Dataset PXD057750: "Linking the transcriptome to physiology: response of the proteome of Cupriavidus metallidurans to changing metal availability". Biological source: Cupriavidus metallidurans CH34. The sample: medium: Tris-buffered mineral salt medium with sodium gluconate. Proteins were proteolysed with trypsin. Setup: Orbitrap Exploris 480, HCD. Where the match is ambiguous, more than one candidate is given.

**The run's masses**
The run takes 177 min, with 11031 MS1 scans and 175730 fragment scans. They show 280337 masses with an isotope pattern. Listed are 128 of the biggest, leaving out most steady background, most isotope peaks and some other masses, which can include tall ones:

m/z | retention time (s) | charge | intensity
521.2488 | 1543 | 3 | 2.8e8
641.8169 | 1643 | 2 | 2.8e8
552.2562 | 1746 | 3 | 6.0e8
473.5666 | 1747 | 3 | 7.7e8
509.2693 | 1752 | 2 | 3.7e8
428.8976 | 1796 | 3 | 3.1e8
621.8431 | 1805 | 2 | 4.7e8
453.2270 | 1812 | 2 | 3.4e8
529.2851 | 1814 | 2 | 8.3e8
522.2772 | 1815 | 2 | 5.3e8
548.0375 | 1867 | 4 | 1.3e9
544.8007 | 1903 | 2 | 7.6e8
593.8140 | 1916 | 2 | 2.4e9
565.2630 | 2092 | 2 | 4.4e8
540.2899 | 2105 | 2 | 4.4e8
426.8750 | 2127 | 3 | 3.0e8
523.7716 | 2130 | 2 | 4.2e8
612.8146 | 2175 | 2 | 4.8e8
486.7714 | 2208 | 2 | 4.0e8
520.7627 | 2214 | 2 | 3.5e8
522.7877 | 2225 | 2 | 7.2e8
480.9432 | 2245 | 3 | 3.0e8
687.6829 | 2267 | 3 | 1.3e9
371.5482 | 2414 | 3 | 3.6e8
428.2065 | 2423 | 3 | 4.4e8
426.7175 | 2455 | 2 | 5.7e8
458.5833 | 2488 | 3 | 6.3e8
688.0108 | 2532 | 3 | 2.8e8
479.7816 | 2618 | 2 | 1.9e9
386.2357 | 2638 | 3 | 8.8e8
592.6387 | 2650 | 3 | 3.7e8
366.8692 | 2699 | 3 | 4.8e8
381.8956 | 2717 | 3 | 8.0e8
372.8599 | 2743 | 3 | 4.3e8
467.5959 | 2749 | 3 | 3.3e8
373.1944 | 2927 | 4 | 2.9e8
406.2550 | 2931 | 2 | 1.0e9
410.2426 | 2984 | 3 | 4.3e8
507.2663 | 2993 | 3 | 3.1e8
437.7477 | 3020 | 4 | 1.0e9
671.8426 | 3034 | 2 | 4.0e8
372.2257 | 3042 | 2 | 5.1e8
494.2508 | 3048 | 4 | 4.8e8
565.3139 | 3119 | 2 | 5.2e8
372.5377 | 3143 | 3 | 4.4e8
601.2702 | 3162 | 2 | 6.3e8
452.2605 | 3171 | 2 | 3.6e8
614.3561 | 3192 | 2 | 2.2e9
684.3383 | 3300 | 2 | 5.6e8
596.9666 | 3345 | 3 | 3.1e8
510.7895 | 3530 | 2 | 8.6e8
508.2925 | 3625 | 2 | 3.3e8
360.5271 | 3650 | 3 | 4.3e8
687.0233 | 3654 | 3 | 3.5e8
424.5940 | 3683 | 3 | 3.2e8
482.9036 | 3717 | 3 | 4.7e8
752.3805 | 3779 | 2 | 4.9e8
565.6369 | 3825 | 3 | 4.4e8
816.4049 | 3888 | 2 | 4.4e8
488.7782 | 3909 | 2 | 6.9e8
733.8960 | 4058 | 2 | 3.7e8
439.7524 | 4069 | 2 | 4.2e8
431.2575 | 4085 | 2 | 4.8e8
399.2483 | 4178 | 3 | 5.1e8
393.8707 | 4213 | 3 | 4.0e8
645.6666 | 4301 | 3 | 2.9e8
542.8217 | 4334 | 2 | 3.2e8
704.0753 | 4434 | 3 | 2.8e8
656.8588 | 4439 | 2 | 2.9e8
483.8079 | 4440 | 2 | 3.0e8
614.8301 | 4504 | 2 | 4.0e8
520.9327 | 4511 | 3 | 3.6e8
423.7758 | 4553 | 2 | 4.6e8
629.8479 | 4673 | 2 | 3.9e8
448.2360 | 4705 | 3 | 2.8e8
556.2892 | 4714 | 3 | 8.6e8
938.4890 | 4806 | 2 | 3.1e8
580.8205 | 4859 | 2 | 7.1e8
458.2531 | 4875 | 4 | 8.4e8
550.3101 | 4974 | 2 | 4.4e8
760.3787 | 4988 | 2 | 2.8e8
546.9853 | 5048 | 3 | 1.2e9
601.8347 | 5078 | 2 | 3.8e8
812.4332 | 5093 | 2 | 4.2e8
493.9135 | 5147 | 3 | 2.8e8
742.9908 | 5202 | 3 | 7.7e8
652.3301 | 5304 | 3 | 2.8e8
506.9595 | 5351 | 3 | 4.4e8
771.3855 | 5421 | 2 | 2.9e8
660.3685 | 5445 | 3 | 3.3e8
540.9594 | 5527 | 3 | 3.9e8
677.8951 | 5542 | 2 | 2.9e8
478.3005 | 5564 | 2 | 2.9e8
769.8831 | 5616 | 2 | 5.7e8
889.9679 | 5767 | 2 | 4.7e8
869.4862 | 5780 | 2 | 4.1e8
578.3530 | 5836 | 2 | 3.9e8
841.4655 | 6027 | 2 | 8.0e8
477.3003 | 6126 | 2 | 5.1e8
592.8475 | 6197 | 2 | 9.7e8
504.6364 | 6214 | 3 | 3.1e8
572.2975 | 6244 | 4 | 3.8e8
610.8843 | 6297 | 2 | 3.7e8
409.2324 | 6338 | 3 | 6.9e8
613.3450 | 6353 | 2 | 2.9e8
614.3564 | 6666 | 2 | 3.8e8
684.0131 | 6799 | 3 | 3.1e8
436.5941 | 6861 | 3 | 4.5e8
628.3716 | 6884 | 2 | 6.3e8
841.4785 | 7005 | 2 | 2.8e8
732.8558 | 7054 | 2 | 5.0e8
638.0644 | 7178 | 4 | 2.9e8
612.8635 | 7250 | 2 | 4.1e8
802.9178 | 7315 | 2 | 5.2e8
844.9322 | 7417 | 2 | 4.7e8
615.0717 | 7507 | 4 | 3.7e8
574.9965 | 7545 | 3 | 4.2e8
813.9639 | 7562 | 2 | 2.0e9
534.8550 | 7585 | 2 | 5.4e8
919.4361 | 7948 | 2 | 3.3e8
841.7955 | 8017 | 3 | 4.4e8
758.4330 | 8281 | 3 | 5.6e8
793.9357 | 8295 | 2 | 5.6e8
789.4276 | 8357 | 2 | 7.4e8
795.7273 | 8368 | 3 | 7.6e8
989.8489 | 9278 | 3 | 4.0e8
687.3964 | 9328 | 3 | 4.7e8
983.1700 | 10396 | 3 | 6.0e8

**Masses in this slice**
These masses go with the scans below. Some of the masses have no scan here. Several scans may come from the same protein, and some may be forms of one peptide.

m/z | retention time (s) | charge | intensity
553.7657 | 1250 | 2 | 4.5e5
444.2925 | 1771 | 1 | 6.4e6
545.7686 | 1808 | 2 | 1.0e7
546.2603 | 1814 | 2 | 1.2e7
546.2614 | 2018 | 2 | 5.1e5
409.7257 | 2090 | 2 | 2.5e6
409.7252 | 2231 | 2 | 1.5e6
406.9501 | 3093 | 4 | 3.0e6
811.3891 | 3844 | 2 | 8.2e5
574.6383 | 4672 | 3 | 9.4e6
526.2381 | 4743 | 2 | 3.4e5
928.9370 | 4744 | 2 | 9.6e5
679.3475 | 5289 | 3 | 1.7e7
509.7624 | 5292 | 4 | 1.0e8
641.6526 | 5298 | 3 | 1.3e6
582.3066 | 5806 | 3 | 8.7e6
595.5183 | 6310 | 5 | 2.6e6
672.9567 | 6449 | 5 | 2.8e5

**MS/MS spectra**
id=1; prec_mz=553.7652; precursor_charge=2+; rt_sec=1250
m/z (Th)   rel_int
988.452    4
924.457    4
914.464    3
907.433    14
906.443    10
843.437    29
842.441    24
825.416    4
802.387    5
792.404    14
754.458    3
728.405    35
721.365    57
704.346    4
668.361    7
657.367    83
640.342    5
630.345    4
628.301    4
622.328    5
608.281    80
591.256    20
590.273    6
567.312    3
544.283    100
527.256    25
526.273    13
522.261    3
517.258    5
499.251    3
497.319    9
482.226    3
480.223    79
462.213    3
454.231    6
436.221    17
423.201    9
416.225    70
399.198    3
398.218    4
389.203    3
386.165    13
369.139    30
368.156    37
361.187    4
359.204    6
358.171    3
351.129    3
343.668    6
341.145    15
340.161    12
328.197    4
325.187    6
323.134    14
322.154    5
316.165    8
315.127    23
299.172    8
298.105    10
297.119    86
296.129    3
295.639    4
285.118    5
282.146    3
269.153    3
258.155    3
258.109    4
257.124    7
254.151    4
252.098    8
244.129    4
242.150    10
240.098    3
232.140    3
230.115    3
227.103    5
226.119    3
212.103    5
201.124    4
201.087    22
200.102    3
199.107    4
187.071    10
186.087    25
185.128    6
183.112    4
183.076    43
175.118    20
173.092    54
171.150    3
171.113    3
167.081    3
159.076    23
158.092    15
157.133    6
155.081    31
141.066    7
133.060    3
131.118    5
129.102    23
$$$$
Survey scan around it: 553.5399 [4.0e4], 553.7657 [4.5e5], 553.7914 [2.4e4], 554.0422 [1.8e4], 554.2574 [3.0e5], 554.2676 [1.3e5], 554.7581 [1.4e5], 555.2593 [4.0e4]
Labelled peaks:
mz,ion
141.066,int. GT-H2O
157.133,int. AL-CO
158.092,y(1)-NH3
159.076,int. GT
173.092,a(2)
175.118,y(1)
183.076,b(2)-H2O
185.128,int. AL
186.087,int. AN
201.087,b(2)
242.150,int. LQ
257.124,int. ANA
258.155,y(2)-CH4SO
295.639,y(5)-H2O²⁺
296.129,y(5)-NH3²⁺
297.119,b(3)-H2O
298.105,b(3)-NH3
299.172,int. NAL
315.127,b(3)
322.154,y(2)
358.171,a(4)
359.204,y(3)-CH4SO
361.187,y(6)²⁺
368.156,b(4)-H2O
369.139,b(4)-NH3
386.165,b(4)
416.225,y(4)-CH4SO
423.201,y(3)
462.213,y(4)-H2O
480.223,y(4)
482.226,b(5)-NH3
499.251,b(5)
544.283,y(5)-CH4SO
590.273,y(5)-H2O
591.256,y(5)-NH3
608.281,y(5)
657.367,y(6)-CH4SO
721.365,y(6)
728.405,y(7)-CH4SO
792.404,y(7)
842.441,y(8)-CH4SO
906.443,y(8)
Assignment: EANALQGTM(+15.99)R, probability 0.99

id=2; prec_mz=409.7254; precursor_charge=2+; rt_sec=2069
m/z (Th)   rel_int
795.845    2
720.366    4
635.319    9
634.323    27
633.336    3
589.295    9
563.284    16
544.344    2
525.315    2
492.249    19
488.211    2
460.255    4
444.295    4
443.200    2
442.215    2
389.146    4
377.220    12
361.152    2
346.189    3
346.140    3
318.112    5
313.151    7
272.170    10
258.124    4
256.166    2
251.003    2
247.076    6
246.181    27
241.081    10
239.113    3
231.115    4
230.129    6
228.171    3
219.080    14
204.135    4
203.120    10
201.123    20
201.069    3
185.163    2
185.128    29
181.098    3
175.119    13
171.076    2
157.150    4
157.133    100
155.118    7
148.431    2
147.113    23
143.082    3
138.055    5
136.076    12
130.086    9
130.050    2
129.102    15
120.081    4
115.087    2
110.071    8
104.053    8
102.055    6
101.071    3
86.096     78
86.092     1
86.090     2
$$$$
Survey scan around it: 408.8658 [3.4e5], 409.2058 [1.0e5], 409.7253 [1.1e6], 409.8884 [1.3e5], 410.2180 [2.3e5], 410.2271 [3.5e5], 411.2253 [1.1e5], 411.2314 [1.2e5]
Labelled peaks:
mz,ion
86.096,immonium L/I
104.053,immonium M
115.087,int. AA-CO
129.102,y(1)-H2O
130.086,y(1)-NH3
143.082,int. AA
147.113,y(1)
157.133,a(2)
185.128,b(2)
203.120,int. MV-CO
219.080,int. N(+0.98)M-CO
228.171,a(3)
231.115,int. MV
246.181,y(2)
247.076,int. N(+0.98)M
256.166,b(3)
318.112,int. AN(+0.98)M
346.140,int. N(+0.98)MV
377.220,y(3)
389.146,int. AAN(+0.98)M
492.249,y(4)
563.284,y(5)
634.323,y(6)
Assignment: ALAAN(+0.98)MVK, probability 0.99

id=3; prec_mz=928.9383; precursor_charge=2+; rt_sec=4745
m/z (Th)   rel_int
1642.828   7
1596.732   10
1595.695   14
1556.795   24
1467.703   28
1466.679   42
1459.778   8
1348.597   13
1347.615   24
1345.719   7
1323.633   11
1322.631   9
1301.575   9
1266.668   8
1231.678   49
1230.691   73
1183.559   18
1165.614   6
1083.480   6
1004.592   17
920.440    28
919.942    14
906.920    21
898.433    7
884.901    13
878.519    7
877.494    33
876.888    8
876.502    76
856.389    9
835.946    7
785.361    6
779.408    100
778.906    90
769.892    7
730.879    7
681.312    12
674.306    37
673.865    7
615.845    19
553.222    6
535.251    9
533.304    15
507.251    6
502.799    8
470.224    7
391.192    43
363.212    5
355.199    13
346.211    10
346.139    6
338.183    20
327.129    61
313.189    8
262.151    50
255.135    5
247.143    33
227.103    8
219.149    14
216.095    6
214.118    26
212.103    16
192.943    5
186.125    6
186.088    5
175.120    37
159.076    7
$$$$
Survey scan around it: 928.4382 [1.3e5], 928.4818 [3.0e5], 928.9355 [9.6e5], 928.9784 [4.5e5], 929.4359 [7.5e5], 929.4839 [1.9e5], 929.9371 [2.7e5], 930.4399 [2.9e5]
Labelled peaks: -
Assignment: no peptide assigned

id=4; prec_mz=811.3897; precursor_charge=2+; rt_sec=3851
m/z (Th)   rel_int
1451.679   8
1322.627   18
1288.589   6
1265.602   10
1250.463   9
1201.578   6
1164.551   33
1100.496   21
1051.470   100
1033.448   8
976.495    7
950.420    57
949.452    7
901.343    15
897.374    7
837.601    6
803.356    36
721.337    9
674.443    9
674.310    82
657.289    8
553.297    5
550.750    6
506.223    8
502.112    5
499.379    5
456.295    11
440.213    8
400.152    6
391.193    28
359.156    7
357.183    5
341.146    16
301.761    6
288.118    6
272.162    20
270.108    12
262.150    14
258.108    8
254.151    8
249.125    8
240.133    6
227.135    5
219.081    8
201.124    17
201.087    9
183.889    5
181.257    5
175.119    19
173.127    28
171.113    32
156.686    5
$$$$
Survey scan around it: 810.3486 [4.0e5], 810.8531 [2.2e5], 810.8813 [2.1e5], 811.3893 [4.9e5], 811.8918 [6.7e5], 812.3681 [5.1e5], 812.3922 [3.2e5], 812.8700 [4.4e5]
Labelled peaks:
mz,ion
171.113,b(2)
175.119,y(1)
201.087,int. AE
249.125,int. TF
258.108,int. AEG
262.150,y(2)
270.108,int. EGT-H2O
272.162,a(3)
288.118,int. EGT
357.183,b(4)
359.156,int. AEGT
391.193,y(3)
440.213,b(5)-H2O
506.223,y(4)
553.297,b(6)-H2O
657.289,y(6)-NH3
674.310,y(6)
803.356,y(7)
950.420,y(8)
1033.448,y(9)-H2O
1051.470,y(9)
1164.551,y(10)
1265.602,y(11)
1322.627,y(12)
1451.679,y(13)
Assignment: VAEGTLTFEPADESR, probability 0.99

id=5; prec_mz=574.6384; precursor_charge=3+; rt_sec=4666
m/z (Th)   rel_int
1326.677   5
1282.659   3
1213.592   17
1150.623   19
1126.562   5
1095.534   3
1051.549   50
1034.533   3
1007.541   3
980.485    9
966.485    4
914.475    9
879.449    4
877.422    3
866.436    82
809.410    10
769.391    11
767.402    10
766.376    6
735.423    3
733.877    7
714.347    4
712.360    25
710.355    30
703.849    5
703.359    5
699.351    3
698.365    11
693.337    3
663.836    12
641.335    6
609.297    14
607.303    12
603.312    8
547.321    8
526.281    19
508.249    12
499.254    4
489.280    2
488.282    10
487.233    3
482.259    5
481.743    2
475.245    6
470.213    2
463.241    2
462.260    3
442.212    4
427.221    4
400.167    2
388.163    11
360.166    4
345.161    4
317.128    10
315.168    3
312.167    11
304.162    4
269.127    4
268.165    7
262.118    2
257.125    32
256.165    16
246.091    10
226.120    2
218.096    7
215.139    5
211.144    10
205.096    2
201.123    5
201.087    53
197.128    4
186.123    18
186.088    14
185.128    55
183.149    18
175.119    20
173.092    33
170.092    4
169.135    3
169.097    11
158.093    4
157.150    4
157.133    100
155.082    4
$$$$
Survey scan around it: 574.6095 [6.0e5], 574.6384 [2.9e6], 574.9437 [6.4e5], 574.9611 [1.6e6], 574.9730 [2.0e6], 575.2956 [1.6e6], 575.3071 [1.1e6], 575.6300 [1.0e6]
Labelled peaks:
mz,ion
157.133,a(2)
158.093,y(1)-NH3
175.119,y(1)
185.128,b(2)
186.088,int. AN
201.123,int. VT
205.096,int. GF
218.096,int. NM-CO
226.120,y(3)²⁺
246.091,int. NM
256.165,b(3)
257.125,int. AAN
304.162,y(2)
317.128,int. ANM
345.161,int. NMV
388.163,int. AANM
508.249,y(4)
526.281,y(9)²⁺
609.297,y(5)
641.335,y(11)²⁺
698.365,y(12)²⁺
710.355,y(6)
733.877,y(13)²⁺
769.391,y(14)²⁺
809.410,y(7)
866.436,y(8)
1034.533,y(9)-NH3
1051.549,y(9)
1150.623,y(10)
Assignment: ALAANMVK(+57.02)GVTTGFER, probability 0.90

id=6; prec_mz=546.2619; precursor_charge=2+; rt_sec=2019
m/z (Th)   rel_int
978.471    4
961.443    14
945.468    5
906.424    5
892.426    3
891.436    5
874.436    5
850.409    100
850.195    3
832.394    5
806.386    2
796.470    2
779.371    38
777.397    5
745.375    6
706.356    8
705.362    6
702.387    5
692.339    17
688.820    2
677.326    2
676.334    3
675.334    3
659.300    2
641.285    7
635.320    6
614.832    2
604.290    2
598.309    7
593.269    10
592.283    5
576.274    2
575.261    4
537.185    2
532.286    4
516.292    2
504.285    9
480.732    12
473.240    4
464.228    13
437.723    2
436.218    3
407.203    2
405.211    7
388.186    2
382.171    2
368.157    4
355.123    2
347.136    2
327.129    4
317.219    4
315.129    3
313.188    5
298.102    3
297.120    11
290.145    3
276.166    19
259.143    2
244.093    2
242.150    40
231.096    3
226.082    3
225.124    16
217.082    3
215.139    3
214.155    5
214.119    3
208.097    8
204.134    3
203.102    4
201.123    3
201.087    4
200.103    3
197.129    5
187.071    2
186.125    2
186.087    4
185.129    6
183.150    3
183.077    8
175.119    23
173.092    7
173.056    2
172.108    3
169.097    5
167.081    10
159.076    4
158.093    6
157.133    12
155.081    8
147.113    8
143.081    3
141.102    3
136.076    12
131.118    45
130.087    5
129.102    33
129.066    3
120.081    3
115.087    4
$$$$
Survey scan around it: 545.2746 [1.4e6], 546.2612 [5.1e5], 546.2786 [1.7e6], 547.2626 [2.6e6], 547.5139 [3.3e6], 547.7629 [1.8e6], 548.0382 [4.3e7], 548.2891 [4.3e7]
Compared with scan 1, the neutral mass is about 15.01 Da lighter. Recurring here: that scan's b(2), b(3) and y(1). Shifted by that mass: scan 1's y(5) to 593.269, y(6) to 706.356, y(7) to 777.397, y(8) to 891.436.
Labelled peaks:
mz,ion
158.093,y(1)-NH3
173.092,a(2)
175.119,y(1)
183.077,b(2)-H2O
201.087,b(2)
297.120,b(3)-H2O
298.102,b(3)-NH3
315.129,b(3)
368.157,b(4)-H2O
407.203,y(3)
464.228,y(4)
575.261,y(5)-H2O
593.269,y(5)
706.356,y(6)
777.397,y(7)
891.436,y(8)
Assignment: EANALQ(+0.98)GTMR, probability 0.95

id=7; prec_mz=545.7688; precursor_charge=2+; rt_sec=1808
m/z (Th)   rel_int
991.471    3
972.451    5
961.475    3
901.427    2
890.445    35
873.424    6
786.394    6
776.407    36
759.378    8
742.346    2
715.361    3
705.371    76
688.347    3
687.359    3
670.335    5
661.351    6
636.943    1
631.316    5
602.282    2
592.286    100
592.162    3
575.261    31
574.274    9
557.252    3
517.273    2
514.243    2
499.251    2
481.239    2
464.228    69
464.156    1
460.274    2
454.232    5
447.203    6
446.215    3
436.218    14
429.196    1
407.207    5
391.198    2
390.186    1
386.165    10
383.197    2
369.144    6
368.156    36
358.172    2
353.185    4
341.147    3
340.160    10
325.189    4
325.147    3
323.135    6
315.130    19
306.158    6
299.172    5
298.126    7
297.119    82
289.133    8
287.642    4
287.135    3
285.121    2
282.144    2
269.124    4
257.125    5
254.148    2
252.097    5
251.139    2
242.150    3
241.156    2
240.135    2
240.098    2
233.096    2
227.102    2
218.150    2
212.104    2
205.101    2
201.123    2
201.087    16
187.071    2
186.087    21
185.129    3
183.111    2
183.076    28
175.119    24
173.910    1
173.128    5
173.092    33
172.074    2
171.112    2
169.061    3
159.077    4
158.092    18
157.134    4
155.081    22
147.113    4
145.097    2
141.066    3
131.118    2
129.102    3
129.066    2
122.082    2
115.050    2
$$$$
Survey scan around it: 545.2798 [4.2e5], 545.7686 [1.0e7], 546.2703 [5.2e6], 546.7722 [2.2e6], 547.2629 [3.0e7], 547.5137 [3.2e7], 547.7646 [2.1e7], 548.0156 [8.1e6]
Relative to scan 6, the neutral mass is about 0.99 Da lighter. Recurring here: that scan's b(2), b(3), y(1), y(3) and y(4). Moved by the same mass: that scan's y(5) to 592.286, y(6) to 705.371, y(7) to 776.407, y(8) to 890.445.
Labelled peaks:
mz,ion
141.066,int. GT-H2O
157.134,int. AL-CO
158.092,y(1)-NH3
159.077,int. GT
173.092,a(2)
175.119,y(1)
183.076,b(2)-H2O
185.129,int. AL
186.087,int. AN
201.087,b(2)
205.101,int. TM-CO
233.096,int. TM
242.150,int. LQ
257.125,int. ANA
287.135,a(3)
287.642,y(5)-H2O²⁺
289.133,y(2)-NH3
297.119,b(3)-H2O
299.172,int. NAL
306.158,y(2)
315.130,b(3)
353.185,y(6)²⁺
358.172,a(4)
368.156,b(4)-H2O
369.144,b(4)-NH3
386.165,b(4)
407.207,y(3)
446.215,y(4)-H2O
447.203,y(4)-NH3
464.228,y(4)
499.251,b(5)
574.274,y(5)-H2O
575.261,y(5)-NH3
592.286,y(5)
687.359,y(6)-H2O
688.347,y(6)-NH3
705.371,y(6)
759.378,y(7)-NH3
776.407,y(7)
873.424,y(8)-NH3
890.445,y(8)
Assignment: EANALQGTMR, probability 0.99

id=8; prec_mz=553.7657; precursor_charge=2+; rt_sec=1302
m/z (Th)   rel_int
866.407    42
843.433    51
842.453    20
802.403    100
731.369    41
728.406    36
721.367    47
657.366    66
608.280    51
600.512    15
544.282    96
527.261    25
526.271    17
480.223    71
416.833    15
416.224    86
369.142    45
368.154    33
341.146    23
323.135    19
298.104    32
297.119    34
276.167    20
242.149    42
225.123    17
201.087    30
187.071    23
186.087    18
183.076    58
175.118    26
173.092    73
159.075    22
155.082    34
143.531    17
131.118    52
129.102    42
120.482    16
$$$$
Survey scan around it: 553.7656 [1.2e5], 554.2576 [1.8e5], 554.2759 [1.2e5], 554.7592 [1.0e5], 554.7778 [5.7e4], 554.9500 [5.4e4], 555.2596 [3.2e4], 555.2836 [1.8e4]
Same precursor as scan 1. Shared peaks include that scan's b(2), y(1), y(4), y(5) and y(6).
Labelled peaks:
mz,ion
173.092,a(2)
175.118,y(1)
183.076,b(2)-H2O
201.087,b(2)
297.119,b(3)-H2O
298.104,b(3)-NH3
368.154,b(4)-H2O
369.142,b(4)-NH3
416.224,y(4)-CH4SO
480.223,y(4)
544.282,y(5)-CH4SO
608.280,y(5)
657.366,y(6)-CH4SO
721.367,y(6)
728.406,y(7)-CH4SO
Assignment: EANALQGTM(+15.99)R, probability 0.99

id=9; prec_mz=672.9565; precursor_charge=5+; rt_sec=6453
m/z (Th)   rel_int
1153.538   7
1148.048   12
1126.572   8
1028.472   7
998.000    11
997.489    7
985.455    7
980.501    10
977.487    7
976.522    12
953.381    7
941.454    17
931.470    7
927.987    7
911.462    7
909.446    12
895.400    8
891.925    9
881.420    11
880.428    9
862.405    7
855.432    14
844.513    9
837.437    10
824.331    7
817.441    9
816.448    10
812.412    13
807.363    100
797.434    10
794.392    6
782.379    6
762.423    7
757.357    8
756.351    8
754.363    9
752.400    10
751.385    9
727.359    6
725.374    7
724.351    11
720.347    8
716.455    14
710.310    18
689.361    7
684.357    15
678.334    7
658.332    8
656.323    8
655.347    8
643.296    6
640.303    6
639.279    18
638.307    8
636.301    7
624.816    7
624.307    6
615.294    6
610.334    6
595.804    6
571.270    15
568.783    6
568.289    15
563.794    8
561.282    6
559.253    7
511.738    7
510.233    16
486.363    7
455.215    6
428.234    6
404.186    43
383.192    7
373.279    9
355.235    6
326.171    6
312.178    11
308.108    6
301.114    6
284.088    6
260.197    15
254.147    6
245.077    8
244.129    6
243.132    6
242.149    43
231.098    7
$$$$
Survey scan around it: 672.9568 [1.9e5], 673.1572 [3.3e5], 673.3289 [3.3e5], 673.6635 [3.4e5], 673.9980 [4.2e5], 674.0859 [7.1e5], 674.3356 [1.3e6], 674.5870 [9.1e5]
Labelled peaks:
mz,ion
242.149,b(2)
260.197,y(2)
355.235,b(3)
373.279,y(3)
486.363,y(4)
716.455,y(6)
754.363,b(13)²⁺
794.392,b(14)-NH3²⁺
844.513,y(7)
880.428,b(8)-H2O
881.420,b(8)-NH3
Assignment: LQLGFSHDVIHEMPEGVKAETPTQTEIIIK, probability 0.90
Likely also present: AAIEADLIEDGLPAEYGDR (3+), giving y(4) 510.233, b(6) 571.270, b(7) 684.357, y(6) 710.310, b(8) 797.434, y(7) 807.363

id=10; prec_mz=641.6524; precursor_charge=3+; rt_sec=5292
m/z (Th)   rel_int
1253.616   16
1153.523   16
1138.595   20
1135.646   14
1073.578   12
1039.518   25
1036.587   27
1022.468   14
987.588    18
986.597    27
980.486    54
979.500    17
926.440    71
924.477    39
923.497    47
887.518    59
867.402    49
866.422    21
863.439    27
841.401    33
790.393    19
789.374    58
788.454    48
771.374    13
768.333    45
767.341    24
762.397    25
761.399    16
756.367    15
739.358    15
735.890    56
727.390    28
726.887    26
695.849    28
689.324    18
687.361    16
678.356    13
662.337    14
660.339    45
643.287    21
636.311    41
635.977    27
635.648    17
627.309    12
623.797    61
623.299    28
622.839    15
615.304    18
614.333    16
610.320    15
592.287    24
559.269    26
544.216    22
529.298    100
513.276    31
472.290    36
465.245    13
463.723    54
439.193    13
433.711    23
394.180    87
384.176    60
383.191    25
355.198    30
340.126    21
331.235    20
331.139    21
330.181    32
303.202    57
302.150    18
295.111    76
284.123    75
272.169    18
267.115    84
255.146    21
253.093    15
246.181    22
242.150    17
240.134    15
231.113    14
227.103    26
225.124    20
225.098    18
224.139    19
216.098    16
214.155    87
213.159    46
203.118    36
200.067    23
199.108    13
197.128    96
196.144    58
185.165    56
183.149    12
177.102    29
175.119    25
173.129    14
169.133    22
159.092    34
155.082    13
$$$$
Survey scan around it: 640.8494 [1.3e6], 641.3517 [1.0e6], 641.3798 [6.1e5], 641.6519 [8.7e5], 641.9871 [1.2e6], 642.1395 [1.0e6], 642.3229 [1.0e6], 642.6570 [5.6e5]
Labelled peaks:
mz,ion
214.155,a(2)
224.139,b(2)-H2O
225.124,b(2)-NH3
242.150,b(2)
246.181,y(2)
284.123,int. PEG
303.202,y(3)
340.126,int. SHD
383.191,int. PEGV
384.176,b(7)-H2O²⁺
433.711,b(8)-H2O²⁺
439.193,int. SHDV
463.723,y(8)²⁺
465.245,int. HDVI
529.298,y(5)
559.269,b(10)-NH3²⁺
623.299,b(11)-H2O²⁺
623.797,b(11)-NH3²⁺
627.309,y(11)²⁺
635.648,parent-H2O³⁺
635.977,parent-NH3³⁺
636.311,parent-NH3³⁺ isotope
660.339,y(6)
695.849,y(12)²⁺
739.358,y(13)²⁺
767.341,b(7)-H2O
768.333,b(7)-NH3
771.374,y(7)-H2O
789.374,y(7)
841.401,y(15)²⁺
866.422,b(8)-H2O
867.402,b(8)-NH3
926.440,y(8)
979.500,b(9)-H2O
980.486,b(9)-NH3
1039.518,y(9)
1138.595,y(10)
1253.616,y(11)
Assignment: QLGFSHDVIHEMPEGVK, probability 0.99

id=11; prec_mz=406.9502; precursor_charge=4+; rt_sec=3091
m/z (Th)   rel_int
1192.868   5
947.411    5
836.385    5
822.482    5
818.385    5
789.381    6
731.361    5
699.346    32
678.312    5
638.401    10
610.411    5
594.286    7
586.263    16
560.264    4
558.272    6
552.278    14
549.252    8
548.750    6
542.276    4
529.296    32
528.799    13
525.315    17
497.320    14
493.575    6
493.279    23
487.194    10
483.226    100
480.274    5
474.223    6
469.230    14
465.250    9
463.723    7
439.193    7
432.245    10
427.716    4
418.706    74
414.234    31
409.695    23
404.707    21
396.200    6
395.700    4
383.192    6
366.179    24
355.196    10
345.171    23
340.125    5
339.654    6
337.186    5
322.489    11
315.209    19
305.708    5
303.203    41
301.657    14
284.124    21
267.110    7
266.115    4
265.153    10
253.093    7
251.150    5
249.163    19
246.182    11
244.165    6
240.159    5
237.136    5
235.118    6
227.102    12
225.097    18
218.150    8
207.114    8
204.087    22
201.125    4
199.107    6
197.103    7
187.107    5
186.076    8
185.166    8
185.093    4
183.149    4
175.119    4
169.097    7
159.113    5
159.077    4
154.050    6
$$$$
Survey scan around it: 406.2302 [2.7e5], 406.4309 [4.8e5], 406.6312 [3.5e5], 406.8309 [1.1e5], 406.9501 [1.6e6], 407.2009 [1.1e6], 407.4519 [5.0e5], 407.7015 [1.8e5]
Against scan 10, this peptide measures about 298.16 Da lighter. The peaks in common include scan 10's y(2), y(3), y(5), y(7) and y(8)²⁺.
Labelled peaks:
mz,ion
197.103,int. SH-CO
199.107,int. PE-CO
207.114,a(2)
225.097,int. SH
227.102,int. PE
246.182,y(2)
251.150,int. IH
253.093,int. HD
265.153,y(5)²⁺
266.115,int. PEG-H2O
267.110,int. HE
284.124,int. PEG
303.203,y(3)
322.489,b(8)³⁺
340.125,int. SHD
383.192,int. PEGV
414.234,y(4)-H2O
418.706,b(7)²⁺
432.245,y(4)
439.193,int. SHDV
463.723,y(8)²⁺
474.223,b(8)-H2O²⁺
483.226,b(8)²⁺
487.194,b(4)
529.296,y(5)
548.750,b(9)²⁺
549.252,b(9)²⁺ isotope
586.263,b(5)
699.346,b(6)
789.381,y(7)
Assignment: FSHDVIHEMPEGVK, probability 0.99

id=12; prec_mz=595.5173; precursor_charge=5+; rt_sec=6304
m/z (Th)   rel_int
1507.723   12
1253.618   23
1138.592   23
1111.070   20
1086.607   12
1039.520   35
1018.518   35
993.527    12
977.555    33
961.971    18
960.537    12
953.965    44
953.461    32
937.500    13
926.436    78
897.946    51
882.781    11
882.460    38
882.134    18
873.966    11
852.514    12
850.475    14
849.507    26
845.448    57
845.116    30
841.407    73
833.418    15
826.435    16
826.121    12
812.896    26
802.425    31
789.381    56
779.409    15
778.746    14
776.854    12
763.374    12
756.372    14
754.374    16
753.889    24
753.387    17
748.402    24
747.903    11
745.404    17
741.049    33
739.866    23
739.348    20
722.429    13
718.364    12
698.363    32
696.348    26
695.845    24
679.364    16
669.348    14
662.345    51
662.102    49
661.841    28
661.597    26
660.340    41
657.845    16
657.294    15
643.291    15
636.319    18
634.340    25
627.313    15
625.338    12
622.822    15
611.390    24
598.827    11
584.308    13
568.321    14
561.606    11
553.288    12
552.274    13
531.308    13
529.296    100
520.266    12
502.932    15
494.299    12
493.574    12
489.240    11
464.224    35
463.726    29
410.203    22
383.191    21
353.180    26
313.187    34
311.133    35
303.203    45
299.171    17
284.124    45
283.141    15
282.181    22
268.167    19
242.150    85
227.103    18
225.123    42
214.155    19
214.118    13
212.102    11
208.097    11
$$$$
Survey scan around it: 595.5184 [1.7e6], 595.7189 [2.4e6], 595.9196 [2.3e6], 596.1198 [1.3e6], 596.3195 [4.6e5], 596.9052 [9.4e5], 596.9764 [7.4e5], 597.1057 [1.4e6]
Compared with scan 10, this peptide measures about 1050.61 Da heavier. Shared peaks include that scan's y(8)²⁺, y(9), y(10), y(11), y(11)²⁺, y(12)²⁺, y(13)²⁺ and y(15)²⁺.
Labelled peaks:
mz,ion
284.124,int. PEG
299.171,int. LQG
303.203,y(3)
313.187,b(3)
383.191,int. PEGV
463.726,y(8)²⁺
464.224,y(12)³⁺
520.266,y(9)²⁺
529.296,y(5)
552.274,b(6)-NH3
627.313,y(11)²⁺
660.340,y(6)
695.845,y(12)²⁺
696.348,y(12)²⁺ isotope
739.348,y(13)²⁺
741.049,y(19)³⁺
778.746,y(20)³⁺
789.381,y(7)
802.425,y(21)³⁺
812.896,y(14)²⁺
841.407,y(15)²⁺
845.116,y(23)³⁺
845.448,y(23)³⁺ isotope
897.946,y(16)²⁺
926.436,y(8)
953.461,y(17)-NH3²⁺
953.965,y(17)-NH3²⁺ isotope
961.971,y(17)²⁺
1018.518,y(18)²⁺
1039.520,y(9)
1111.070,y(19)²⁺
1138.592,y(10)
1253.618,y(11)
Assignment: AQLQGAALK(+57.02)LQLGFSHDVIHEMPEGVK, probability 0.70; or other, probability 0.30

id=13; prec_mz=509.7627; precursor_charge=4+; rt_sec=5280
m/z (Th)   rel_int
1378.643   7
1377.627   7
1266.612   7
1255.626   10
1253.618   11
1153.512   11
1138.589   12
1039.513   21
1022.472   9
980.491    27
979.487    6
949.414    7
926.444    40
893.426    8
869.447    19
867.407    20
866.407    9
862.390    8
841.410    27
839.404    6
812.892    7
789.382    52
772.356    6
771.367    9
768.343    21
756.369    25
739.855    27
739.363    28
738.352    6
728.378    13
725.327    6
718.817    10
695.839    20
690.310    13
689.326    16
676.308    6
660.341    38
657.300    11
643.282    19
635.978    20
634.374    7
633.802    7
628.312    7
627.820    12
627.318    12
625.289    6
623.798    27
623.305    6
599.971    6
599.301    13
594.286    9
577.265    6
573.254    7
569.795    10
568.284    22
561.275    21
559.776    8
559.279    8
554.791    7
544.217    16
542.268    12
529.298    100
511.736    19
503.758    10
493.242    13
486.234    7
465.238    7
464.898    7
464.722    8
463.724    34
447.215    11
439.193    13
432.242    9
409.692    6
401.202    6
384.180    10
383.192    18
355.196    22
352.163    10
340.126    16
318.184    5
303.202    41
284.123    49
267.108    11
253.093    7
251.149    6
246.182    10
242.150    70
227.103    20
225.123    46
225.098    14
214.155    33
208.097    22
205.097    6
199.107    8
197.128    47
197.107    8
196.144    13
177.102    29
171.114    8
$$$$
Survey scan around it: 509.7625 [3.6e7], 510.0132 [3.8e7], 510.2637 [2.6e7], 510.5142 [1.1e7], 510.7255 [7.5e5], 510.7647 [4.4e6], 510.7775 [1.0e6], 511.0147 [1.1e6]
Relative to scan 10, this peptide measures about 113.09 Da heavier. Recurring here: scan 10's y(8)²⁺, y(9), y(10), y(11), y(11)²⁺, y(12)²⁺, y(13)²⁺ and y(15)²⁺.
Labelled peaks:
mz,ion
171.114,int. LG
177.102,int. GF-CO
199.107,int. PE-CO
205.097,int. GF
214.155,a(2)
225.098,int. SH
225.123,b(2)-NH3
227.103,int. PE
242.150,b(2)
246.182,y(2)
251.149,int. IH
253.093,int. HD
267.108,int. HE
284.123,int. PEG
303.202,y(3)
318.184,int. LGF
340.126,int. SHD
352.163,int. HDV
383.192,int. PEGV
432.242,y(4)
439.193,int. SHDV
463.724,y(8)²⁺
493.242,y(13)³⁺
529.298,y(5)
542.268,y(14)³⁺
561.275,y(15)³⁺
569.795,y(10)²⁺
627.318,y(11)²⁺
627.820,y(11)²⁺ isotope
660.341,y(6)
695.839,y(12)²⁺
739.363,y(13)²⁺
771.367,y(7)-H2O
772.356,y(7)-NH3
789.382,y(7)
812.892,y(14)²⁺
841.410,y(15)²⁺
867.407,b(15)²⁺
926.444,y(8)
979.487,b(9)-H2O
980.491,b(9)-NH3
1039.513,y(9)
1138.589,y(10)
1253.618,y(11)
Assignment: LQLGFSHDVIHEMPEGVK, probability 0.99

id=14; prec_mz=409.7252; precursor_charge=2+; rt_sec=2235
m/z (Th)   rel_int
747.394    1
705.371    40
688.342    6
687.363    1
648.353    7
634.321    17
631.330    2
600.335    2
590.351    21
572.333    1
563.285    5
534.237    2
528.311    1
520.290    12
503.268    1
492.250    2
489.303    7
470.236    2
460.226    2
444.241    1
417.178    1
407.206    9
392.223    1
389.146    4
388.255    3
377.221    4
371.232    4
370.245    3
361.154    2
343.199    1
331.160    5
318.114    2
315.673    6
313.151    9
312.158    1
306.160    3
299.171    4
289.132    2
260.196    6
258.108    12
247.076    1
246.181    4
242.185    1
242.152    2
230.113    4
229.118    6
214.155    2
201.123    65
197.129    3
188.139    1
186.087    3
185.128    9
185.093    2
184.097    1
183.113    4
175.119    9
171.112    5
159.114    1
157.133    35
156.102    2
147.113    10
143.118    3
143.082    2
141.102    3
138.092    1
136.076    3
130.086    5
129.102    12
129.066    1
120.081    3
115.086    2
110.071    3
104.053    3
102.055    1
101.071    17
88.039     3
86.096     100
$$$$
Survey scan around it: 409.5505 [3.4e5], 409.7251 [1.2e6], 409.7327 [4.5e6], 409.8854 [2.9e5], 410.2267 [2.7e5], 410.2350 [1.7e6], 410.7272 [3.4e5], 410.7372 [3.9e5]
Same precursor as scan 2, but 3 min later. Recurring here: scan 2's b(2), y(1), y(2), y(3), y(4), y(5) and y(6).
Labelled peaks:
mz,ion
86.096,immonium L/I
104.053,immonium M
129.102,y(1)-H2O
130.086,y(1)-NH3
147.113,y(1)
157.133,a(2)
185.128,b(2)
246.181,y(2)
258.108,int. AAN(+0.98)
318.114,int. AN(+0.98)M
377.221,y(3)
389.146,int. AAN(+0.98)M
417.178,int. AN(+0.98)MV
492.250,y(4)
563.285,y(5)
634.321,y(6)
Assignment: ALAAN(+0.98)MVK, probability 0.95

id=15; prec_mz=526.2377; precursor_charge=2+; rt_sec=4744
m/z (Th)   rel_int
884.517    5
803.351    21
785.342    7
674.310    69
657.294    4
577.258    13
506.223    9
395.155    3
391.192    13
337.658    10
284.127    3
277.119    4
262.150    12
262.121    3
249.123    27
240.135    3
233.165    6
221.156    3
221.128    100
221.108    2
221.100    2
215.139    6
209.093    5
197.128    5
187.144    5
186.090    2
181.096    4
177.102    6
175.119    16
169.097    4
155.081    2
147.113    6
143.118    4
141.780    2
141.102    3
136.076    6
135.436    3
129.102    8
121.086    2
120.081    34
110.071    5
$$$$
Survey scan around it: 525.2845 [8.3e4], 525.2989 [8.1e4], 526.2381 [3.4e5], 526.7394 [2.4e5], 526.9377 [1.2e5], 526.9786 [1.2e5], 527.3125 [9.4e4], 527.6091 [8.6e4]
Against scan 4, this peptide measures about 570.30 Da lighter. The peaks in common include scan 4's y(1), y(2), y(3), y(4), y(6) and y(7).
Labelled peaks:
mz,ion
120.081,immonium F
121.086,immonium F isotope
141.102,int. PA-CO
169.097,int. PA
175.119,y(1)
221.128,a(2)
249.123,b(2)
262.150,y(2)
277.119,int. FE
337.658,y(6)²⁺
391.192,y(3)
506.223,y(4)
577.258,y(5)
674.310,y(6)
785.342,y(7)-H2O
803.351,y(7)
Assignment: TFEPADESR, probability 0.99

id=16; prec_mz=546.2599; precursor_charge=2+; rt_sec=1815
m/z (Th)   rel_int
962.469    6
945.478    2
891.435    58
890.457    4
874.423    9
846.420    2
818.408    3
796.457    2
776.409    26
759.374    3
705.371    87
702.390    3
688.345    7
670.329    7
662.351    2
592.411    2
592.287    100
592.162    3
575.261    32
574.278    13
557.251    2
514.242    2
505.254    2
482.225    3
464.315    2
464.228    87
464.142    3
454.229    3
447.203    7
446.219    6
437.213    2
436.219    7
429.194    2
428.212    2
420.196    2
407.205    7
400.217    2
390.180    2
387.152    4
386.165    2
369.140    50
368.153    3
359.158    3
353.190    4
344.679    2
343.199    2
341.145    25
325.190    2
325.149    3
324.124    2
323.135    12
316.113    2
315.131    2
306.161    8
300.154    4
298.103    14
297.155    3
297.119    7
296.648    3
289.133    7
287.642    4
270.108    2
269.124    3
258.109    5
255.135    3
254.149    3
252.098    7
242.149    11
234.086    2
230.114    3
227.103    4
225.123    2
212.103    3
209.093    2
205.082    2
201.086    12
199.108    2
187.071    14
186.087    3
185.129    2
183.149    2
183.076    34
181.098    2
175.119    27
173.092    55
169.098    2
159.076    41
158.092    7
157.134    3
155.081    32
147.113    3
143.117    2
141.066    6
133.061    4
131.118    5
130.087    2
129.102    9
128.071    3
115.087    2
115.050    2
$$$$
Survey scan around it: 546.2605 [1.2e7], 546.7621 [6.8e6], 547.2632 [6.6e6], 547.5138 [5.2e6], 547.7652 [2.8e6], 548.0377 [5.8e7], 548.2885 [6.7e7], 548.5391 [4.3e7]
Same precursor as scan 6, but 3 min earlier. A modification may sit on another residue here, which would move the fragments between the two sites. Shared peaks include scan 6's b(2), y(1), y(3), y(4) and y(8).
Labelled peaks:
mz,ion
141.066,int. GT-H2O
157.134,int. AL-CO
158.092,y(1)-NH3
159.076,int. GT
173.092,a(2)
175.119,y(1)
183.076,b(2)-H2O
185.129,int. AL
186.087,int. QG
187.071,int. AN(+0.98)
201.086,b(2)
242.149,int. LQ
258.109,int. AN(+0.98)A
287.642,y(5)-H2O²⁺
289.133,y(2)-NH3
296.648,y(5)²⁺
298.103,b(3)-H2O
300.154,int. N(+0.98)AL
306.161,y(2)
316.113,b(3)
344.679,y(6)-NH3²⁺
353.190,y(6)²⁺
359.158,a(4)
369.140,b(4)-H2O
387.152,b(4)
390.180,y(3)-NH3
400.217,int. LQGT
407.205,y(3)
428.212,int. N(+0.98)ALQ
437.213,y(8)-H2O²⁺
446.219,y(8)²⁺
447.203,y(4)-NH3
464.228,y(4)
482.225,b(5)-H2O
574.278,y(5)-H2O
575.261,y(5)-NH3
592.287,y(5)
688.345,y(6)-NH3
705.371,y(6)
759.374,y(7)-NH3
776.409,y(7)
874.423,y(8)-NH3
891.435,y(8)
962.469,y(9)
Assignment: EAN(+0.98)ALQGTMR, probability 0.99

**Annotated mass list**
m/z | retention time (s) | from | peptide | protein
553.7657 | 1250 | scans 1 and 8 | EANALQGTM(+15.99)R | rplF
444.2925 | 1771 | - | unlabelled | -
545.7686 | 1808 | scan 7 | EANALQGTMR | rplF
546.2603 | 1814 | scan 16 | EAN(+0.98)ALQGTMR | rplF
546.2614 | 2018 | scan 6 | EANALQ(+0.98)GTMR | rplF
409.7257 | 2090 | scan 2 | ALAAN(+0.98)MVK | rplF
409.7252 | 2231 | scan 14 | ALAAN(+0.98)MVK | rplF
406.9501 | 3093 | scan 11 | FSHDVIHEMPEGVK | rplF
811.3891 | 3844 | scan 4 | VAEGTLTFEPADESR | rplF
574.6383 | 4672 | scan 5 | ALAANMVK(+57.02)GVTTGFER | rplF
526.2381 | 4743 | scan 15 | TFEPADESR | rplF
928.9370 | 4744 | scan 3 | unlabelled | -
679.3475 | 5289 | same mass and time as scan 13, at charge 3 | LQLGFSHDVIHEMPEGVK | rplF
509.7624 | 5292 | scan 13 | LQLGFSHDVIHEMPEGVK | rplF
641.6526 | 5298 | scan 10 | QLGFSHDVIHEMPEGVK | rplF
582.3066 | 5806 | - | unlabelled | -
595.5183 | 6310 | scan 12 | AQLQGAALK(+57.02)LQLGFSHDVIHEMPEGVK (uncertain) | rplF, if the peptide is right
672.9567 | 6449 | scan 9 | LQLGFSHDVIHEMPEGVKAETPTQTEIIIK | rplF

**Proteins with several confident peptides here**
- Scans 1, 2, 4, 5, 6, 7, 8, 9, 10, 11, 13, 14, 15 and 16: 9 peptides of Large ribosomal subunit protein uL6 (rplF, Q1LI52). These scans cover residues 45-85 and 105-134 of its 177 residues. Scan 12 may belong here too.